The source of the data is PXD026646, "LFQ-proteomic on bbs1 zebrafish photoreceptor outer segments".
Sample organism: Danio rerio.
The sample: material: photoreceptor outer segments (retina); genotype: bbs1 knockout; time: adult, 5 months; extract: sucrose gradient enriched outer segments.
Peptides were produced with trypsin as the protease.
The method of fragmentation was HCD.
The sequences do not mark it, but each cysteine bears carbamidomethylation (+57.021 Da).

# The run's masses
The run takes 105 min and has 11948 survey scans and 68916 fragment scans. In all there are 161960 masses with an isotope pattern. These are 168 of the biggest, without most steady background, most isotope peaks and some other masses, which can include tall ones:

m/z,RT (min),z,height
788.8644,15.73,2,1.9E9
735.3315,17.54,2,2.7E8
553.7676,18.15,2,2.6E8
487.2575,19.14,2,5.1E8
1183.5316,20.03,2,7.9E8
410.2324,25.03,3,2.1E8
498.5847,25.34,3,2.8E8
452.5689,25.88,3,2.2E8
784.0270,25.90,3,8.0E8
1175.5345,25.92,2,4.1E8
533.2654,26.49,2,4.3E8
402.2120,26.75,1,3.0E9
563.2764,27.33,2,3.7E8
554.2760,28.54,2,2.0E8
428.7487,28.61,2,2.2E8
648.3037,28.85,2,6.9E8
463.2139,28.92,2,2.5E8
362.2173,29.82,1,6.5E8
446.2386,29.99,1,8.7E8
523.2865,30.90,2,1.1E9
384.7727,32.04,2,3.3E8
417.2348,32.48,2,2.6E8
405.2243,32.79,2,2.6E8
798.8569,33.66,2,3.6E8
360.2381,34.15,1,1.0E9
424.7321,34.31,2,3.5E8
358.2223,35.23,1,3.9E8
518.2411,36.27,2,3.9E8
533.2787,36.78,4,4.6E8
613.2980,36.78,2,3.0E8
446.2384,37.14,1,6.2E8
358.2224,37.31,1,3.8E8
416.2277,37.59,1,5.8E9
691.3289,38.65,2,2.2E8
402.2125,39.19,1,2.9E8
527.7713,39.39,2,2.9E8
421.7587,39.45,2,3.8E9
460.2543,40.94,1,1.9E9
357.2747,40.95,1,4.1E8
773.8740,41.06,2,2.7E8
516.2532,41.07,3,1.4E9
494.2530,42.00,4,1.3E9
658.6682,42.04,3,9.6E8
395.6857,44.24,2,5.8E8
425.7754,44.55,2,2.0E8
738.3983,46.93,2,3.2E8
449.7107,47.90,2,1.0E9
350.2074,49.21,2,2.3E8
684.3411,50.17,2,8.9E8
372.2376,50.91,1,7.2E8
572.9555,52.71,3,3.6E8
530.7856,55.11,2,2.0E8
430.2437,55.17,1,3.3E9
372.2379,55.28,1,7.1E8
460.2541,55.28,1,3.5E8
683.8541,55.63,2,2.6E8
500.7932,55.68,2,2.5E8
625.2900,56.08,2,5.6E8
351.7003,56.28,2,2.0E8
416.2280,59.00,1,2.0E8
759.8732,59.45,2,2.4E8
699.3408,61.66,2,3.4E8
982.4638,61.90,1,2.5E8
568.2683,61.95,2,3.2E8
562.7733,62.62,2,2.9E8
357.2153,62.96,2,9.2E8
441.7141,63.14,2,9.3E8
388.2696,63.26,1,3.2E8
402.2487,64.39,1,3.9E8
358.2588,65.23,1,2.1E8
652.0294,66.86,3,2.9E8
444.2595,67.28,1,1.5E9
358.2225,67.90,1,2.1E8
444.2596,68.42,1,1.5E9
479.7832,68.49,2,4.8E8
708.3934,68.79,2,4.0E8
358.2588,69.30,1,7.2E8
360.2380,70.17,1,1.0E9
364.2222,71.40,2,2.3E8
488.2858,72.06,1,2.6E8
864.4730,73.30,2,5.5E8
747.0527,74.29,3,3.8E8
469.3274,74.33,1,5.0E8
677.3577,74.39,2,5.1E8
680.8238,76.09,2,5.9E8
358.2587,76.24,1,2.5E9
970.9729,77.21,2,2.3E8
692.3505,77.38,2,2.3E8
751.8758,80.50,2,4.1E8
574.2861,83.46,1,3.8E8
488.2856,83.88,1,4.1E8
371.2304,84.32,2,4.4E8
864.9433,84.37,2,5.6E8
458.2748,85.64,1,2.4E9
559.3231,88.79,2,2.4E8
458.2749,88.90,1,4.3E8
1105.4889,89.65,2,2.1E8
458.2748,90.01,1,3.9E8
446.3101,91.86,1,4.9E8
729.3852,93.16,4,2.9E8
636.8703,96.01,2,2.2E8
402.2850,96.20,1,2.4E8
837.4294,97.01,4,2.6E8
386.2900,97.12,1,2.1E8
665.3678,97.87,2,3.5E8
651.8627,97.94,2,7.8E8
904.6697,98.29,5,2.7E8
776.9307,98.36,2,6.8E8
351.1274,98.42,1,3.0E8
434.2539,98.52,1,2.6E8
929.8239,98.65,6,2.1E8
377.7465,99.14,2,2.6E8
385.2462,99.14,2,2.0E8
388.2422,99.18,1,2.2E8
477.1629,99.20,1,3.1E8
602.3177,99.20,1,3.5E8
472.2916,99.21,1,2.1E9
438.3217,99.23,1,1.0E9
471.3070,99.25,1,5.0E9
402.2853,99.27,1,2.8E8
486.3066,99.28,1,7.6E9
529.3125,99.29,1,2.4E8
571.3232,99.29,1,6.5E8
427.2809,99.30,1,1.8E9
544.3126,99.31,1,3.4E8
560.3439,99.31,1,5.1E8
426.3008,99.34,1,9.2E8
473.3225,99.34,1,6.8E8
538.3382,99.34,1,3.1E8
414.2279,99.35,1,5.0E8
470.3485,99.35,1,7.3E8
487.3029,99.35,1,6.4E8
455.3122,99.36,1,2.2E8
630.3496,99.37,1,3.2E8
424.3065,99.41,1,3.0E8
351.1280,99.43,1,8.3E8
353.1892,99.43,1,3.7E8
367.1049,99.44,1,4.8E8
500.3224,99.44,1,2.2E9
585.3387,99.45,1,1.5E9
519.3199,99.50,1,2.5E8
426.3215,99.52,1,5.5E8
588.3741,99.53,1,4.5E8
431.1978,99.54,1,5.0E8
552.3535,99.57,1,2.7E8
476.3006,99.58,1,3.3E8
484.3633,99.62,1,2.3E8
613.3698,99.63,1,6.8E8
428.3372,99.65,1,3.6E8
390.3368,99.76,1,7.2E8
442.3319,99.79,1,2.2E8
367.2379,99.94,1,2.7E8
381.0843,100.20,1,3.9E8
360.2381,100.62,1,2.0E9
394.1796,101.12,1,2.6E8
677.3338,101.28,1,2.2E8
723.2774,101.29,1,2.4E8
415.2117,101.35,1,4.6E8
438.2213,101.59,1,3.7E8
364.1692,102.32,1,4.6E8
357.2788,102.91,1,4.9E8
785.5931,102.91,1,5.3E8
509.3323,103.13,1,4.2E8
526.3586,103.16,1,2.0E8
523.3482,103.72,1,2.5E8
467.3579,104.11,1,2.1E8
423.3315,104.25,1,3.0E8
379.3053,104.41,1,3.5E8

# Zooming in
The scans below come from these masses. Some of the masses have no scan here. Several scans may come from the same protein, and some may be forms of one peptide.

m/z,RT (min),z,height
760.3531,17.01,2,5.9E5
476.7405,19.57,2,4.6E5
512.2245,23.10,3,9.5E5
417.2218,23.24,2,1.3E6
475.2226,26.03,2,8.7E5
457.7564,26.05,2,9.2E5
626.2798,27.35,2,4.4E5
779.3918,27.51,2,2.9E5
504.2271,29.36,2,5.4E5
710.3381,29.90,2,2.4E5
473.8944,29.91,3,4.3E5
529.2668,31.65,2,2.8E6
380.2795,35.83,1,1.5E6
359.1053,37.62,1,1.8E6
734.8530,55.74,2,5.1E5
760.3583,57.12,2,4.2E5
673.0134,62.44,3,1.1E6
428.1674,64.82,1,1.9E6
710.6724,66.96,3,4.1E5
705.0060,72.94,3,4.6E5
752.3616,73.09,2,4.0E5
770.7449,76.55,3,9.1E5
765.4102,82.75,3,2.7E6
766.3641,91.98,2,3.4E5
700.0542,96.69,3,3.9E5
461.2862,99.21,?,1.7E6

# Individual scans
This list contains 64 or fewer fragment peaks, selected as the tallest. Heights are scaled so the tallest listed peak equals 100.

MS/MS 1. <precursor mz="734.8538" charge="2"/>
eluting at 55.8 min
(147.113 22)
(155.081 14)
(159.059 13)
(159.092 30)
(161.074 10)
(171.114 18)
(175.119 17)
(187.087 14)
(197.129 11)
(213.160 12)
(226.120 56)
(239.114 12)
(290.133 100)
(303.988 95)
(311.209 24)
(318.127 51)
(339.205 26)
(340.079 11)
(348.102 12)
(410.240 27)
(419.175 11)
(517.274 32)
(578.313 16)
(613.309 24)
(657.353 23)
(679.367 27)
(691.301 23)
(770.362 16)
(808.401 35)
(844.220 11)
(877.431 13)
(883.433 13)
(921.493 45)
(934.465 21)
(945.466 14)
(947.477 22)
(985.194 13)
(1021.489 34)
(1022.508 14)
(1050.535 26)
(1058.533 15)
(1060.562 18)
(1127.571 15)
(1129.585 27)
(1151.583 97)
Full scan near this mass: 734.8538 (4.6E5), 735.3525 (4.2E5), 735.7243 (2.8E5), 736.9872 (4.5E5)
Likeliest peptide: MWTELETTTQTK [0.99]
Protein: Spectrin beta chain (sptbn1, A0AB13A3L2)
Explained peaks:
| m/z | ion |
|---|---|
| 290.133 | a2 |
| 1151.583 | y10 |
| 318.127 | b2 |
| 921.493 | y8 |
| 808.401 | y7 |
| 159.092 | immonium W |
| 679.367 | y6 |
| 1050.535 | y9 |
| 147.113 | y1 |
| 578.313 | y5 |
| 419.175 | b3 |

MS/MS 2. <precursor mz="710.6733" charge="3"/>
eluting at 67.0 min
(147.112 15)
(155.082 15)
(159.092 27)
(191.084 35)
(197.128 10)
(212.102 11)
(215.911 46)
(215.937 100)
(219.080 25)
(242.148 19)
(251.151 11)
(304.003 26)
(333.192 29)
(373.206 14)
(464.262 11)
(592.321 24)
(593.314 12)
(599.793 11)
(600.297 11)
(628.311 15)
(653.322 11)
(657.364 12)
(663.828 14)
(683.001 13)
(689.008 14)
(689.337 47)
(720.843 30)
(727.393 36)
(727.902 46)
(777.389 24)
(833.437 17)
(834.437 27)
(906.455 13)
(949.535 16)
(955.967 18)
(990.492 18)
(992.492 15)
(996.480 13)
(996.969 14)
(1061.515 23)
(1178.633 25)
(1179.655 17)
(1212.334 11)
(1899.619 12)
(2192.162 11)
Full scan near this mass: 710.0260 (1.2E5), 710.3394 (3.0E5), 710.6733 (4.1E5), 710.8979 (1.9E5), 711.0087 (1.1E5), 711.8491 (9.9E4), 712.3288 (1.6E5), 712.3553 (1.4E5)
Likeliest peptide: M(+15.99)ADELINAGHADAATVAEWK as its M+1 isotope [0.99]
Protein: Spectrin beta chain (sptbn1, A0AB13A3L2)
Explained peaks:
| m/z | ion |
|---|---|
| 689.337 | p-CH4SO+++ M+1 |
| 191.084 | a2 |
| 720.843 | y14++ |
| 333.192 | y2 |
| 159.092 | immonium W |
| 219.080 | b2 |
| 777.389 | y15++ |
| 1061.515 | y10 |
| 955.967 | y18++ |
| 990.492 | y9 |
| 628.311 | y12++ |
| 155.082 | b2-CH4SO |
| 147.112 | y1 |
| 663.828 | y13++ |
| 689.008 | p-CH4SO+++ |
| 600.297 | y11++ M+1 |
| 599.793 | y11++ |

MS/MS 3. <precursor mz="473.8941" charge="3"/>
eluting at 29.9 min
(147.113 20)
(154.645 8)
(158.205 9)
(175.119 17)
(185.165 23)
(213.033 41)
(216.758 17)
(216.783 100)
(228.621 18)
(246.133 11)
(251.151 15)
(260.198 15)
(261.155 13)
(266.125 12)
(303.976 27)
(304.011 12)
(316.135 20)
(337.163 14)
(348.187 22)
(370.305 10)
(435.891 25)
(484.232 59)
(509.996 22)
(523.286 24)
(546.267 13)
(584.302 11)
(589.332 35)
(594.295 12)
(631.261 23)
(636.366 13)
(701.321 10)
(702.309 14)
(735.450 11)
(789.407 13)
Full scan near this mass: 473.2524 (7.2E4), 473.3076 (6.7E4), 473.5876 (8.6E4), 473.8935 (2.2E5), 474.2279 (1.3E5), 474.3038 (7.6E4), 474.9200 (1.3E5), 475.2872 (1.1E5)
Likeliest peptide: HQAFM(+15.99)AELQSNK [0.99]
Protein: Spectrin beta chain (sptbn1, A0AB13A3L2)
Explained peaks:
| m/z | ion |
|---|---|
| 484.232 | b4 |
| 589.332 | y5 |
| 631.261 | b5 |
| 348.187 | y3 |
| 316.135 | b5++ |
| 147.113 | y1 |
| 702.309 | b6 |
| 337.163 | b3 |
| 789.407 | y7 |
| 261.155 | y2 |
| 266.125 | b2 |

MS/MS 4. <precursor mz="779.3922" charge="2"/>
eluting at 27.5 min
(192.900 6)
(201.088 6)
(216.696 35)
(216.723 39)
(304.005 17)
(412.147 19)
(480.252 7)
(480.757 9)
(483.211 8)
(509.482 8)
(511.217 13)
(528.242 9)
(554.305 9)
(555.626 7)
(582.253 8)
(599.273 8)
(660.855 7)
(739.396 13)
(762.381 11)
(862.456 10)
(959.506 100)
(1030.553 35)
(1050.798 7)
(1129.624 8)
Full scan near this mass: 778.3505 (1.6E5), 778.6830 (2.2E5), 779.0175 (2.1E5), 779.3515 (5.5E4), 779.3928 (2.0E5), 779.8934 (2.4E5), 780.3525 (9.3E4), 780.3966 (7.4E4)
Likeliest peptide: QGQDVAPPPNPGPQR [0.90]
Protein: Microtubule-associated protein RP/EB family member 3 (mapre3a, Q4V903)
Explained peaks:
| m/z | ion |
|---|---|
| 959.506 | y9 |
| 1030.553 | y10 |
| 412.147 | b4-NH3 |
| 511.217 | b5-NH3 |
| 862.456 | y8 |
| 528.242 | b5 |
| 554.305 | y5 |
| 599.273 | b6 |
| 582.253 | b6-NH3 |
| 1129.624 | y11 |
| 480.252 | y9++ |

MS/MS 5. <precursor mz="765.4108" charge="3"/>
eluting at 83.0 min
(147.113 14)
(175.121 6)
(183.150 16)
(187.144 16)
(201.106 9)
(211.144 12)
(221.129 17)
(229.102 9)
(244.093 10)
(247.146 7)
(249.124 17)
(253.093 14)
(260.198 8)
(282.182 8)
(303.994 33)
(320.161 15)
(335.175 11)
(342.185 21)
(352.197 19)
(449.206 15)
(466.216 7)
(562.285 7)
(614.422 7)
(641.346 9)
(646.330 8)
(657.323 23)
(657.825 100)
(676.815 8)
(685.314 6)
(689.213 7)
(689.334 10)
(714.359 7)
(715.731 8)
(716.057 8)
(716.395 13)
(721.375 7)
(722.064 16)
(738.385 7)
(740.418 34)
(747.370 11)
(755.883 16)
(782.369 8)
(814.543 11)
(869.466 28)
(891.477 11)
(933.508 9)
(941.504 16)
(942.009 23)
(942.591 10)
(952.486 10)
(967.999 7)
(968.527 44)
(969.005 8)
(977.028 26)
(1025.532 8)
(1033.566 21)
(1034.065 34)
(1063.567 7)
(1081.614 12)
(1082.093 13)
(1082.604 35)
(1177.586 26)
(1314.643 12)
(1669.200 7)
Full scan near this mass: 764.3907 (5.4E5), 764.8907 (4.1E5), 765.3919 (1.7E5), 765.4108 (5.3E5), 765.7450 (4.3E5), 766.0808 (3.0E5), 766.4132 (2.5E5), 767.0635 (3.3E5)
Likeliest peptide: MPLATSTDHGNNLQTVQLLIK [0.99]
Protein: Spectrin beta chain (sptbn1, A0AB13A3L2)
Explained peaks:
| m/z | ion |
|---|---|
| 1034.065 | y19++ M+1 |
| 977.028 | y18++ |
| 942.009 | y17++ M+1 |
| 342.185 | b3 |
| 1033.566 | y19++ |
| 941.504 | y17++ |
| 187.144 | y3++ |
| 147.113 | y1 |
| 1082.093 | y20++ |
| 814.543 | y7 |
| 952.486 | b18-H2O++ |
| 942.591 | y8 |
| 229.102 | b2 |
| 201.106 | a2 |
| 282.182 | internal PLA |
| 676.815 | b13++ |
| 260.198 | y2 |
| 782.369 | b15-H2O++ |
| 614.422 | y5 |

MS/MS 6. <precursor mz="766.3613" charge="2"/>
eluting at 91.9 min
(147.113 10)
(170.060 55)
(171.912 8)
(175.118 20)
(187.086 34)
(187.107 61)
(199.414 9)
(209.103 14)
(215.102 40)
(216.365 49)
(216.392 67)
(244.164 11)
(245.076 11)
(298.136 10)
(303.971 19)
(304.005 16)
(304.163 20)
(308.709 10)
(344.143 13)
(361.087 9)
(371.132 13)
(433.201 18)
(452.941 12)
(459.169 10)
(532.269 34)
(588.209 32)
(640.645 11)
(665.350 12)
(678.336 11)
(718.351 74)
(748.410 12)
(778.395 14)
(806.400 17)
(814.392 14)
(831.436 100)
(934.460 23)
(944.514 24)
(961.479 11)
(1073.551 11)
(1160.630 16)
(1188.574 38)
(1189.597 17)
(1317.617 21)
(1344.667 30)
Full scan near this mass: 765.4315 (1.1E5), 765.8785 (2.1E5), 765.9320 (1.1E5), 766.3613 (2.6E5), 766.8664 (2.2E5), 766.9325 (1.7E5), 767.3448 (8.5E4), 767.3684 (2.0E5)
Likeliest peptide: DVEDEILWVEER [0.90]
Protein: Spectrin beta chain (sptbn1, A0AB13A3L2)
Explained peaks:
| m/z | ion |
|---|---|
| 831.436 | y6 |
| 718.351 | y5 |
| 187.107 | a2 |
| 215.102 | b2 |
| 1188.574 | y9 |
| 532.269 | y4 |
| 588.209 | b5 |
| 944.514 | y7 |
| 1317.617 | y10 |
| 175.118 | y1 |
| 304.163 | y2 |
| 433.201 | y3 |
| 814.392 | b7 |
| 344.143 | b3 |
| 1073.551 | y8 |
| 245.076 | internal ED |
| 459.169 | b4 |

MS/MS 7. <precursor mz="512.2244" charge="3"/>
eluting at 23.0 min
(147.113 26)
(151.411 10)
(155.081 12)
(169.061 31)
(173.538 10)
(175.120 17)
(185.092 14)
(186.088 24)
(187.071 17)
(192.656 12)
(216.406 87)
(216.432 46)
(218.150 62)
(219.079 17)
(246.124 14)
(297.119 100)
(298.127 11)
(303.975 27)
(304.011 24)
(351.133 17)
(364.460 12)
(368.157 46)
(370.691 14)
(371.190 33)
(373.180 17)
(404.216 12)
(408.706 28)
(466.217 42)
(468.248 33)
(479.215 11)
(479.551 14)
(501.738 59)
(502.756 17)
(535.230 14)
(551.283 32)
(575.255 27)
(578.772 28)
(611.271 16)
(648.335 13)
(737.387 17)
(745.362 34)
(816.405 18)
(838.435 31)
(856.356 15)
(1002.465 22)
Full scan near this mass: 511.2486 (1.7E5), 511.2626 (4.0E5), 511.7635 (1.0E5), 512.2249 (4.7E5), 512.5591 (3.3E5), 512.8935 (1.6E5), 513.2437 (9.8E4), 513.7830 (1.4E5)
Likeliest peptide: EGQAM(+15.99)ADAGHFGEAK [0.99]
Protein: Spectrin beta chain (sptbn1, A0AB13A3L2)
Explained peaks:
| m/z | ion |
|---|---|
| 297.119 | b3-H2O |
| 218.150 | y2 |
| 501.738 | y10++ |
| 368.157 | b4-H2O |
| 466.217 | y9++ |
| 745.362 | y7 |
| 551.283 | y5 |
| 169.061 | b2-H2O |
| 408.706 | y8++ |
| 575.255 | y11++ |
| 147.113 | y1 |
| 186.088 | internal GQ |
| 1002.465 | y10 |
| 816.405 | y8 |
| 187.071 | b2 |
| 373.180 | y7++ |
| 219.079 | internal AM(+15.99) |
| 404.216 | y4 |

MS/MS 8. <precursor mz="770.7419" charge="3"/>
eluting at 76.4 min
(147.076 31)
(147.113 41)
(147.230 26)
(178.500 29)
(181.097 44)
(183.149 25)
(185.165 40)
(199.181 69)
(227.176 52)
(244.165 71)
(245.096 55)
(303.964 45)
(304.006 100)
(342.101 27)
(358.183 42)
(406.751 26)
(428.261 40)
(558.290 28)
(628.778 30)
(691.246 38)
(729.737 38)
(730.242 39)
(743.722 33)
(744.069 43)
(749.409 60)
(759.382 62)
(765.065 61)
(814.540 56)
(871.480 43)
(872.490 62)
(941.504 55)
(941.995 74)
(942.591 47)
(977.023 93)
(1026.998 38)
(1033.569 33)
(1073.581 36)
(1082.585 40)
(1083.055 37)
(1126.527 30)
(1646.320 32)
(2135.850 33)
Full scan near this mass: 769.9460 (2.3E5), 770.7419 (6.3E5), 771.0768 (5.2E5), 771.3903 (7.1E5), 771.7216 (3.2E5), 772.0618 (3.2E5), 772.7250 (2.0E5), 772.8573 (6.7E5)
Against scan 5, the neutral mass is about 15.99 Da heavier. Recurring here: that scan's y1, y7, y8, y17++, y18++ and y19++. Moved by the same mass: scan 5's b2 to 245.096, b3 to 358.183.
Likeliest peptide: M(+15.99)PLATSTDHGNNLQTVQLLIK [0.90]
Protein: Spectrin beta chain (sptbn1, A0AB13A3L2)
Explained peaks:
| m/z | ion |
|---|---|
| 977.023 | y18++ |
| 765.065 | p-NH3+++ |
| 749.409 | p-CH4SO+++ |
| 814.540 | y7 |
| 941.504 | y17++ |
| 245.096 | b2 |
| 942.591 | y8 |
| 181.097 | b2-CH4SO |
| 358.183 | b3 |
| 147.113 | y1 |
| 1073.581 | y20-NH3++ |
| 1033.569 | y19++ |

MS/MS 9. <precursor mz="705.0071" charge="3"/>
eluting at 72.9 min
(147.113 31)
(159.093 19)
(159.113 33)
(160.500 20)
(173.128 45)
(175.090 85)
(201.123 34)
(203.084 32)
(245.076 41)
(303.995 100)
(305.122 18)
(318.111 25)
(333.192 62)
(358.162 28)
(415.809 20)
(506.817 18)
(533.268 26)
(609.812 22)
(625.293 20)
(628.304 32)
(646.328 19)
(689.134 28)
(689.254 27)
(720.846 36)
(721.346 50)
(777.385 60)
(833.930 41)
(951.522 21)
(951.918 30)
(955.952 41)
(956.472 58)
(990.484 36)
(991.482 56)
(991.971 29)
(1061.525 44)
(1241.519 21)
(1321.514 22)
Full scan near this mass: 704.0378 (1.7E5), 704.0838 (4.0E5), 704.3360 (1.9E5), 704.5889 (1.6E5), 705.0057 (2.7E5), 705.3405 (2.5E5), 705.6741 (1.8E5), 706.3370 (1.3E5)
Likeliest peptide: MADELINAGHADAATVAEWK [0.99]
Protein: Spectrin beta chain (sptbn1, A0AB13A3L2)
Explained peaks:
| m/z | ion |
|---|---|
| 175.090 | a2 |
| 333.192 | y2 |
| 777.385 | y15++ |
| 991.482 | y19++ |
| 721.346 | y14++ M+1 |
| 173.128 | internal TV-CO |
| 1061.525 | y10 |
| 833.930 | y16++ |
| 955.952 | y18++ |
| 245.076 | internal DE |
| 720.846 | y14++ |
| 990.484 | y9 |
| 201.123 | internal TV |
| 203.084 | b2 |
| 628.304 | y12++ |
| 147.113 | y1 |
| 358.162 | internal DEL |
| 533.268 | y4 |
| 318.111 | b3 |
| 159.093 | immonium W |

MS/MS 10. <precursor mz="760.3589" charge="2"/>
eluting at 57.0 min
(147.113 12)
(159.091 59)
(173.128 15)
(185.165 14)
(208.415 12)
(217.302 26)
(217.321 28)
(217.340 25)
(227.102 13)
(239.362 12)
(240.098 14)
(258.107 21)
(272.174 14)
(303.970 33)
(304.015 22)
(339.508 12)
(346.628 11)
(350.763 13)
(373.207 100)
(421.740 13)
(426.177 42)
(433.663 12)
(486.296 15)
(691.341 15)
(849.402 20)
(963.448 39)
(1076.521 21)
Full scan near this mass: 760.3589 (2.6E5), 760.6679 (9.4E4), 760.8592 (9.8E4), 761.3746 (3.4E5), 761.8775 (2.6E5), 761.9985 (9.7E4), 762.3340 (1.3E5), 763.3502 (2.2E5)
Likeliest peptide: EQWLNSM(+15.99)EIPEK [0.99]
Protein: Spectrin beta chain (sptbn1, A0AB13A3L2)
Explained peaks:
| m/z | ion |
|---|---|
| 373.207 | y3 |
| 159.091 | immonium W |
| 426.177 | b3-H2O |
| 963.448 | y8 |
| 1076.521 | y9 |
| 258.107 | b2 |
| 849.402 | y7 |
| 486.296 | y4 |
| 240.098 | b2-H2O |
| 227.102 | internal PE |
| 147.113 | y1 |

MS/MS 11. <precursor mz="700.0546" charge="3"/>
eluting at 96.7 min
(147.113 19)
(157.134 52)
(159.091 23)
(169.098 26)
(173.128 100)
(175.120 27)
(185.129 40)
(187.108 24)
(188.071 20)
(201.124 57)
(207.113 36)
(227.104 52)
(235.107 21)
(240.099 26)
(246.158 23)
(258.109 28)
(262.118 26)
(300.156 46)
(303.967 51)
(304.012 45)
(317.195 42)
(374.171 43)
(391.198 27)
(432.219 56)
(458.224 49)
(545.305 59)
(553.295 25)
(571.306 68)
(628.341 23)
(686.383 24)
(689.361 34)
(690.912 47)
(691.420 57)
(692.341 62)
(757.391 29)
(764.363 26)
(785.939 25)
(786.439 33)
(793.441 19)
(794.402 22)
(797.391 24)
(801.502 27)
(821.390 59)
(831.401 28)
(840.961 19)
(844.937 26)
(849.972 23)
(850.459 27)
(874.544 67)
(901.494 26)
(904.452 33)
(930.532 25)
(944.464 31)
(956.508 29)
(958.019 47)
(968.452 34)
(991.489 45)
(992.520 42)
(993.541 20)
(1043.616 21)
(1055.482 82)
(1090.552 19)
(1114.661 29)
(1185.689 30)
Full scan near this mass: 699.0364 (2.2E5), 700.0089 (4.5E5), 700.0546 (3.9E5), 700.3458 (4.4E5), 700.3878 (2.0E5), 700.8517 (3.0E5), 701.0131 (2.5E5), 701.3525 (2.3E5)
Likeliest peptide: IADVQAQWAALEQLASVRK as its M+1 isotope [0.99]
Protein: Spectrin beta chain (sptbn1, A0AB13A3L2)
Explained peaks:
| m/z | ion |
|---|---|
| 157.134 | a2 |
| 300.156 | b3 |
| 992.520 | y18++ |
| 185.129 | b2 |
| 786.439 | y14++ M+1 |
| 1185.689 | y11 |
| 1114.661 | y10 |
| 801.502 | y7 |
| 785.939 | y14++ |
| 930.532 | y8 |
| 686.383 | y12++ |
| 159.091 | immonium W |
| 849.972 | y15++ |
| 1043.616 | y9 |
| 147.113 | y1 |
| 840.961 | y15-H2O++ |

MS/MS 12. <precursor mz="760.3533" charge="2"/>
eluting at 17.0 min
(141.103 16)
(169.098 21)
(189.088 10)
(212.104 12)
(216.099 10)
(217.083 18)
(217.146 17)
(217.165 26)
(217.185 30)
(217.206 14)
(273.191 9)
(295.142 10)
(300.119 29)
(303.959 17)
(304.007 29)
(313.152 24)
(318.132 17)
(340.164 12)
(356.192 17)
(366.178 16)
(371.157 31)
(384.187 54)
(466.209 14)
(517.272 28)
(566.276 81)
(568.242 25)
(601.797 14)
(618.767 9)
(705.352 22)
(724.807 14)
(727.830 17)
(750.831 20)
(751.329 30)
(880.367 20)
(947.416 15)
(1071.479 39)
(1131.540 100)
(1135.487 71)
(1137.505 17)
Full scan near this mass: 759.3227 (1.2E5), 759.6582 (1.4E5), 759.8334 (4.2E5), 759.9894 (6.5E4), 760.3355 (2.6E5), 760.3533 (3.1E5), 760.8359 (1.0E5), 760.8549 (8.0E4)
Likeliest peptide: SETAPSNQSTPASSR [0.90]
Protein: Spectrin beta chain (sptbn1, A0AB13A3L2)
Explained peaks:
| m/z | ion |
|---|---|
| 1131.540 | y11 |
| 566.276 | y11++ |
| 371.157 | b4-H2O |
| 300.119 | b3-H2O |
| 517.272 | y5 |
| 705.352 | y7 |
| 217.083 | b2 |
| 318.132 | b3 |
| 601.797 | y12++ |
| 189.088 | a2 |

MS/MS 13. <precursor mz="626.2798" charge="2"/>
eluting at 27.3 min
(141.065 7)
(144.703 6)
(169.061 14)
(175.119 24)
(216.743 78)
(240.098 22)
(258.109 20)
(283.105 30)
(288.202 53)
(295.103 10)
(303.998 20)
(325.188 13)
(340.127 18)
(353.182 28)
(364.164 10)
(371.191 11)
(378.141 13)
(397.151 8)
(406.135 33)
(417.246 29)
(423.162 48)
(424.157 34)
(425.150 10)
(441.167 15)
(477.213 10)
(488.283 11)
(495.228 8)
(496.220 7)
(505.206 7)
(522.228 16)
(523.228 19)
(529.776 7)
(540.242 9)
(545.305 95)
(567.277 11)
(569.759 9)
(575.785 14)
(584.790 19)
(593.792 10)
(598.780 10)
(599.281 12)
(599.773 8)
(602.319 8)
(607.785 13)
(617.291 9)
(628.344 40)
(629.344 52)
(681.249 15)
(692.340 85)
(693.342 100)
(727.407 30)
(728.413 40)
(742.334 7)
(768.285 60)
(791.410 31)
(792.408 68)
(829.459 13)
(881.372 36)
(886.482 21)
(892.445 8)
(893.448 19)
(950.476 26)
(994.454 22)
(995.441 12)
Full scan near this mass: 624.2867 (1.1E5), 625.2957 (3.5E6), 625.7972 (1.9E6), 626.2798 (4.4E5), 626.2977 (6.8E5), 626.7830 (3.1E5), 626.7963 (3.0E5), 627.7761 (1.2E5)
Likeliest peptide: EQILSSDDCGK [0.90]
Protein: Spectrin beta chain (sptbn1, A0AB13A3L2)
Explained peaks:
| m/z | ion |
|---|---|
| 768.285 | y7 |
| 881.372 | y8 |
| 353.182 | b3-H2O |
| 240.098 | b2-H2O |
| 994.454 | y9 |
| 258.109 | b2 |
| 681.249 | y6 |
| 371.191 | b3 |
| 364.164 | y3 |

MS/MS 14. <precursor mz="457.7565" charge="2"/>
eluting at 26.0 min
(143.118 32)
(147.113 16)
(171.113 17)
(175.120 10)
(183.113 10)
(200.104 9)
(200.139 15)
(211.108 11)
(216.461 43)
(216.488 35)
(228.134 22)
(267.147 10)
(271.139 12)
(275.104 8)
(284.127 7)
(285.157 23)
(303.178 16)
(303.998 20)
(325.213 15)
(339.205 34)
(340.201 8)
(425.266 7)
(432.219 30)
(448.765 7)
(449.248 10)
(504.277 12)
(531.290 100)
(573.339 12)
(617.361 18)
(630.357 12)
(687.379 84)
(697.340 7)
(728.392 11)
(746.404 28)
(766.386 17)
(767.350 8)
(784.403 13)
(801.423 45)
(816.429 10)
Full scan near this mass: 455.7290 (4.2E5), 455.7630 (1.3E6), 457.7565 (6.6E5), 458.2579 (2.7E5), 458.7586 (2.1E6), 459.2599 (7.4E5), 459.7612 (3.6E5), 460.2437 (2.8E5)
Likeliest peptide: INGVVEAGR [0.99]
Protein: Spectrin beta chain (sptbn1, A0AB13A3L2)
Explained peaks:
| m/z | ion |
|---|---|
| 531.290 | y5 |
| 687.379 | y7 |
| 801.423 | y8 |
| 432.219 | y4 |
| 285.157 | b3 |
| 228.134 | b2 |
| 303.178 | y3 |
| 200.139 | a2 |
| 784.403 | y8-NH3 |
| 630.357 | y6 |
| 271.139 | internal NGV |
| 211.108 | b2-NH3 |
| 449.248 | p-NH3++ |
| 175.120 | y1 |
| 267.147 | b3-H2O |

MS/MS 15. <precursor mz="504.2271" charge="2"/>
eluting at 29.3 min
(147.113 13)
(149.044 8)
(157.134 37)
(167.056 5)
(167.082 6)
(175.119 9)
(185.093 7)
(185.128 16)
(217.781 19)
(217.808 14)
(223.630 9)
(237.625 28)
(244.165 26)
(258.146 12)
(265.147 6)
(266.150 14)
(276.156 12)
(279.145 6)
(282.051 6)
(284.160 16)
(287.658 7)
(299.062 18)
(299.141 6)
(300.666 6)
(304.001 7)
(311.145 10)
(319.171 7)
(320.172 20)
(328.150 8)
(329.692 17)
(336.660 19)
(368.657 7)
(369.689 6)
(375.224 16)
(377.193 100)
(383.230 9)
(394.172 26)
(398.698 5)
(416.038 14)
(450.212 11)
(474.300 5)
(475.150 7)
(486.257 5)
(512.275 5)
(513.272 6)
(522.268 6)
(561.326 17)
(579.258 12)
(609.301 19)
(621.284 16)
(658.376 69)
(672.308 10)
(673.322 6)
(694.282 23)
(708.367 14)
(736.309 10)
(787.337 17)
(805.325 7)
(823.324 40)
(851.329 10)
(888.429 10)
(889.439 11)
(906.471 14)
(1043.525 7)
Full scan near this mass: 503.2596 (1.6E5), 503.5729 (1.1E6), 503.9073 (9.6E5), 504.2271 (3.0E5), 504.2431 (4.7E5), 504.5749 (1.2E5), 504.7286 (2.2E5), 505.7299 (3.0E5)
Likeliest peptide: ALEDEMSGR [0.99]
Protein: Spectrin beta chain (sptbn1, A0AB13A3L2)
Explained peaks:
| m/z | ion |
|---|---|
| 823.324 | y7 |
| 157.134 | a2 |
| 694.282 | y6 |
| 185.128 | b2 |
| 579.258 | y5 |
| 450.212 | y4 |
| 175.119 | y1 |
| 319.171 | y3 |
Likely co-fragmented peptide: RYGPM(+15.99)DDPSVVEK [z=3] - y1 147.113, y2 276.156, b2 320.172, y3 375.224, b3 377.193, y5 561.326, b5 621.284, y6 658.376, b6 736.309, b7 851.329, y8 888.429

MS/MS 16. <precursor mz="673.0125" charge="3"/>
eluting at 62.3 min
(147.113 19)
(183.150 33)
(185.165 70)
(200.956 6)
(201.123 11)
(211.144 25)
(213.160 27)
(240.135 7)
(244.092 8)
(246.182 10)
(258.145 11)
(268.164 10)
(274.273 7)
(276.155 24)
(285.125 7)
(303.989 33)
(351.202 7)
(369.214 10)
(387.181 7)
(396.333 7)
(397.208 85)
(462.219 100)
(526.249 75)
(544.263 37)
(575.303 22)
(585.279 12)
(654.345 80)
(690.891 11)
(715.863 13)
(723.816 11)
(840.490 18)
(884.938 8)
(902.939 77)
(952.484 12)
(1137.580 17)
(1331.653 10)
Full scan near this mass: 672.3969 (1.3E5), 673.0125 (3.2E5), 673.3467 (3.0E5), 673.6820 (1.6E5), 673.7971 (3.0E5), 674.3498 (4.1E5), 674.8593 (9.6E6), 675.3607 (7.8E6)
Likeliest peptide: IVSTADVGHDEFSTQALVK [0.90]
Protein: Spectrin beta chain (sptbn1, A0AB13A3L2)
Explained peaks:
| m/z | ion |
|---|---|
| 902.939 | y17++ |
| 185.165 | a2 |
| 213.160 | b2 |
| 147.113 | y1 |
| 1137.580 | y10 |
| 715.863 | y13++ |
| 1331.653 | y12 |
| 246.182 | y2 |

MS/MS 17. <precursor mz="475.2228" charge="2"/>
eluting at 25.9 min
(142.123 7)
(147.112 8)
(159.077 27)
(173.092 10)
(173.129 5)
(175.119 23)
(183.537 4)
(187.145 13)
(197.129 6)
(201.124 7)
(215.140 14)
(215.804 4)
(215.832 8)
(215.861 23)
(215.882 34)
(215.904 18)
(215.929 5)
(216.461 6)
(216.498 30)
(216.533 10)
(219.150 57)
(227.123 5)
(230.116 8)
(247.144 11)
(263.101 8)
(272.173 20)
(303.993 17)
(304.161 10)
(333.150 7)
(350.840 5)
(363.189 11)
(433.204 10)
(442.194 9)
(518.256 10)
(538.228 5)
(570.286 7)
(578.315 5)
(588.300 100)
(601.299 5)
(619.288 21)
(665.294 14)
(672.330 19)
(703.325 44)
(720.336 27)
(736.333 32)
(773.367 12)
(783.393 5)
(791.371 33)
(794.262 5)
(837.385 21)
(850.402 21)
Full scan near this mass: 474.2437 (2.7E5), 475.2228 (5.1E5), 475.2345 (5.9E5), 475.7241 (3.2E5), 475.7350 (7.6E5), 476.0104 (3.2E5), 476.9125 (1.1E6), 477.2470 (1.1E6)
Likeliest peptide: SAATWEER [0.99]
Protein: Spectrin beta chain (sptbn1, A0AB13A3L2)
Explained peaks:
| m/z | ion |
|---|---|
| 791.371 | y6 |
| 159.077 | b2 |
| 720.336 | y5 |
| 175.119 | y1 |
| 619.288 | y4 |
| 773.367 | y6-H2O |
| 433.204 | y3 |
| 304.161 | y2 |
| 230.116 | b3 |
Likely co-fragmented peptide: LTAM(+15.99)DVER [z=2] - b2 215.140, y4 518.256, y5 665.294, y6 736.333, y7 837.385

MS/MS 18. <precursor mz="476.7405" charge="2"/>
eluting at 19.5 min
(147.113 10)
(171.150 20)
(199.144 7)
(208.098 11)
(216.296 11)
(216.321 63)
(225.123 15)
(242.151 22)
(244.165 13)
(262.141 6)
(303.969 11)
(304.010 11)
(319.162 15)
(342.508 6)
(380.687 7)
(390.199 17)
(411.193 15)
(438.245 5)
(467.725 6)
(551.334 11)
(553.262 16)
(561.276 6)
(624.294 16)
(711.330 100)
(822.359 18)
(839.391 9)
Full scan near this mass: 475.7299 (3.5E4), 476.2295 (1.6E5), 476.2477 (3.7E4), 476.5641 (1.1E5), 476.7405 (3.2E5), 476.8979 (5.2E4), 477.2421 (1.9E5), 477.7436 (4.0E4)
Likeliest peptide: LQSAYAGDK [0.99]
Protein: Spectrin beta chain (sptbn1, A0AB13A3L2)
Explained peaks:
| m/z | ion |
|---|---|
| 711.330 | y7 |
| 242.151 | b2 |
| 822.359 | y8-NH3 |
| 390.199 | y4 |
| 624.294 | y6 |
| 553.262 | y5 |
| 225.123 | b2-NH3 |
| 319.162 | y3 |
| 411.193 | y8-H2O++ |
| 147.113 | y1 |
| 839.391 | y8 |
| 262.141 | y2 |

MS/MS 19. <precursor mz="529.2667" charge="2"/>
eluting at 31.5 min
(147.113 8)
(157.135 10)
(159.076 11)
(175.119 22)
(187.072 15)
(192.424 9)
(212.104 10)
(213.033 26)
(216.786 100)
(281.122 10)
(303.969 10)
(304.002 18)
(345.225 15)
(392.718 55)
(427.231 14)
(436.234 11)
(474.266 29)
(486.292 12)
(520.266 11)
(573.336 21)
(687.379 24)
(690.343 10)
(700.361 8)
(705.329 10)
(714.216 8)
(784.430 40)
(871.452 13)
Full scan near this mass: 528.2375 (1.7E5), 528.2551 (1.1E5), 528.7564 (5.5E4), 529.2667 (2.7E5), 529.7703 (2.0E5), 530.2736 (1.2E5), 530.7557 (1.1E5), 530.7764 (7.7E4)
Likeliest peptide: ADSPNVEGIR [0.99]
Protein: Spectrin beta chain (sptbn1, A0AB13A3L2)
Explained peaks:
| m/z | ion |
|---|---|
| 392.718 | y7++ |
| 784.430 | y7 |
| 474.266 | y4 |
| 687.379 | y6 |
| 175.119 | y1 |
| 573.336 | y5 |
| 345.225 | y3 |
| 187.072 | b2 |
| 427.231 | y8-H2O++ |
| 520.266 | p-H2O++ |
| 159.076 | a2 |
| 436.234 | y8++ |
| 212.104 | internal PN |

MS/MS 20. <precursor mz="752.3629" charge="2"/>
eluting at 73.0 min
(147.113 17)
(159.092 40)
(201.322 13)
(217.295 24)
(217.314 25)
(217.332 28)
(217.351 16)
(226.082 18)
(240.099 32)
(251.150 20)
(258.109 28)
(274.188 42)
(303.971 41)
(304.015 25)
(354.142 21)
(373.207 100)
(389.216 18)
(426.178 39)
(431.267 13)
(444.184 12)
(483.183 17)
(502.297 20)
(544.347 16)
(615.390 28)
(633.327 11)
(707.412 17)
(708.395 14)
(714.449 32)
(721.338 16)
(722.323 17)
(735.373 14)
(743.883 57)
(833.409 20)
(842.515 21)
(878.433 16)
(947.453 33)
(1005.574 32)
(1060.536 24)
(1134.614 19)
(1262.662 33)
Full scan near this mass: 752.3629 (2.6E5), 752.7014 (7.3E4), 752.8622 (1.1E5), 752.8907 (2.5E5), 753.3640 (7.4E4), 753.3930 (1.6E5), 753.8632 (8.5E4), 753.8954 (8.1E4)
Compared with scan 10, this peptide measures about 15.99 Da lighter. Recurring here: that scan's b2, y1 and y3. Shifted by that mass: that scan's y7 to 833.409, y8 to 947.453, y9 to 1060.536.
Likeliest peptide: EQWLNSMEIPEK [0.99]
Protein: Spectrin beta chain (sptbn1, A0AB13A3L2)
Explained peaks:
| m/z | ion |
|---|---|
| 373.207 | y3 |
| 159.092 | immonium W |
| 426.178 | b3-H2O |
| 947.453 | y8 |
| 240.099 | b2-H2O |
| 258.109 | b2 |
| 1060.536 | y9 |
| 833.409 | y7 |
| 147.113 | y1 |
| 444.184 | b3 |
Likely co-fragmented peptide: QNQEYQVLLDVR [z=2] - y2 274.188, y3 389.216, y4 502.297, y6 714.449, y7 842.515, y8 1005.574, y9 1134.614

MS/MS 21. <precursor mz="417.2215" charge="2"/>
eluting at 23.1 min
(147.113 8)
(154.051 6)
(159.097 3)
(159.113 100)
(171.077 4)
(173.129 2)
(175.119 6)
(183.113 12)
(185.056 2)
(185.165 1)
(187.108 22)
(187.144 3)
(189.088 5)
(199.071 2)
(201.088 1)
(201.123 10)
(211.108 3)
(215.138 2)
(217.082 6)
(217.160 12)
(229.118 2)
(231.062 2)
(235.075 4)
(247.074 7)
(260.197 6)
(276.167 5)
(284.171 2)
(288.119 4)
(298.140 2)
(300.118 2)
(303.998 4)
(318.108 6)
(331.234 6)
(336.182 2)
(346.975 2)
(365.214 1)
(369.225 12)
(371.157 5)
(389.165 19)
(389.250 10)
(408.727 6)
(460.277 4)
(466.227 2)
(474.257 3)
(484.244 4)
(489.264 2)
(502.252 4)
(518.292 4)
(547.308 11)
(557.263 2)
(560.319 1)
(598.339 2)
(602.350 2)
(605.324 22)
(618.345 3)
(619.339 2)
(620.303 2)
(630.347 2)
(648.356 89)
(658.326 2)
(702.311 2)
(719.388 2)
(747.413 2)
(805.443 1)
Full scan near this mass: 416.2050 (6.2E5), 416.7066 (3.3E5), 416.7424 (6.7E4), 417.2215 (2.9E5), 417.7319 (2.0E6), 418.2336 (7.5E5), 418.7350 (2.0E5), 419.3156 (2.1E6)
Likeliest peptide: EVSELTR [0.85]; alternatively other [0.15]
Protein: Spectrin beta chain (sptbn1, A0AB13A3L2)
Explained peaks:
| m/z | ion |
|---|---|
| 605.324 | y5 |
| 389.250 | y3 |
| 201.123 | a2 |
| 175.119 | y1 |
| 276.167 | y2 |
| 518.292 | y4 |
| 211.108 | b2-H2O |
| 298.140 | b3-H2O |
| 229.118 | b2 |
Likely co-fragmented peptide: SVTSEAIK [z=2] - y1 147.113, b2 187.108, y2 260.197, y3 331.234, y4 460.277, y5 547.308, y6 648.356

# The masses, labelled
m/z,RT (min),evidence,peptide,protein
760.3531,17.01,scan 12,SETAPSNQSTPASSR,sptbn1
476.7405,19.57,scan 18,LQSAYAGDK,sptbn1
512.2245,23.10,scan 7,EGQAM(+15.99)ADAGHFGEAK,sptbn1
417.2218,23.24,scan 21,EVSELTR,sptbn1
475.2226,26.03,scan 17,SAATWEER,sptbn1
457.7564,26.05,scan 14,INGVVEAGR,sptbn1
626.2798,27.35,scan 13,EQILSSDDCGK,sptbn1
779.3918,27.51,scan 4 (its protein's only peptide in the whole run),QGQDVAPPPNPGPQR,mapre3a (rests on one peptide)
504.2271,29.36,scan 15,ALEDEMSGR,sptbn1
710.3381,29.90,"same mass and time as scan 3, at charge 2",HQAFM(+15.99)AELQSNK,sptbn1
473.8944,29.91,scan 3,HQAFM(+15.99)AELQSNK,sptbn1
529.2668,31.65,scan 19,ADSPNVEGIR,sptbn1
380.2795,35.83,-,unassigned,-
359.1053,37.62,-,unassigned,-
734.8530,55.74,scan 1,MWTELETTTQTK,sptbn1
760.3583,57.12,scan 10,EQWLNSM(+15.99)EIPEK,sptbn1
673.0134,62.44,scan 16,IVSTADVGHDEFSTQALVK,sptbn1
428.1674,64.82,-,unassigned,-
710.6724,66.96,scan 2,M(+15.99)ADELINAGHADAATVAEWK as its M+1 isotope,sptbn1
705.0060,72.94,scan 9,MADELINAGHADAATVAEWK,sptbn1
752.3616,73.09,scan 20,EQWLNSMEIPEK,sptbn1
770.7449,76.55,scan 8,M(+15.99)PLATSTDHGNNLQTVQLLIK,sptbn1
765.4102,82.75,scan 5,MPLATSTDHGNNLQTVQLLIK,sptbn1
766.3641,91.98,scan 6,DVEDEILWVEER,sptbn1
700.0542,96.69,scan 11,IADVQAQWAALEQLASVRK as its M+1 isotope,sptbn1
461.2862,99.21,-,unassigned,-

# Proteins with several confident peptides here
- Scans 1, 2, 3, 5, 6, 7, 8, 9, 10, 11, 12, 13, 14, 15, 16, 17, 18, 19, 20 and 21: 17 peptides of Spectrin beta chain (sptbn1, A0AB13A3L2). These scans cover residues 579-589, 603-611, 621-635, 640-658, 687-705, 754-760, 790-801, 1146-1154, 1237-1248, 1282-1293, 1414-1446, 1475-1484, 1681-1700, 1790-1798, 1985-1992 and 2219-2233 of its 2272 residues.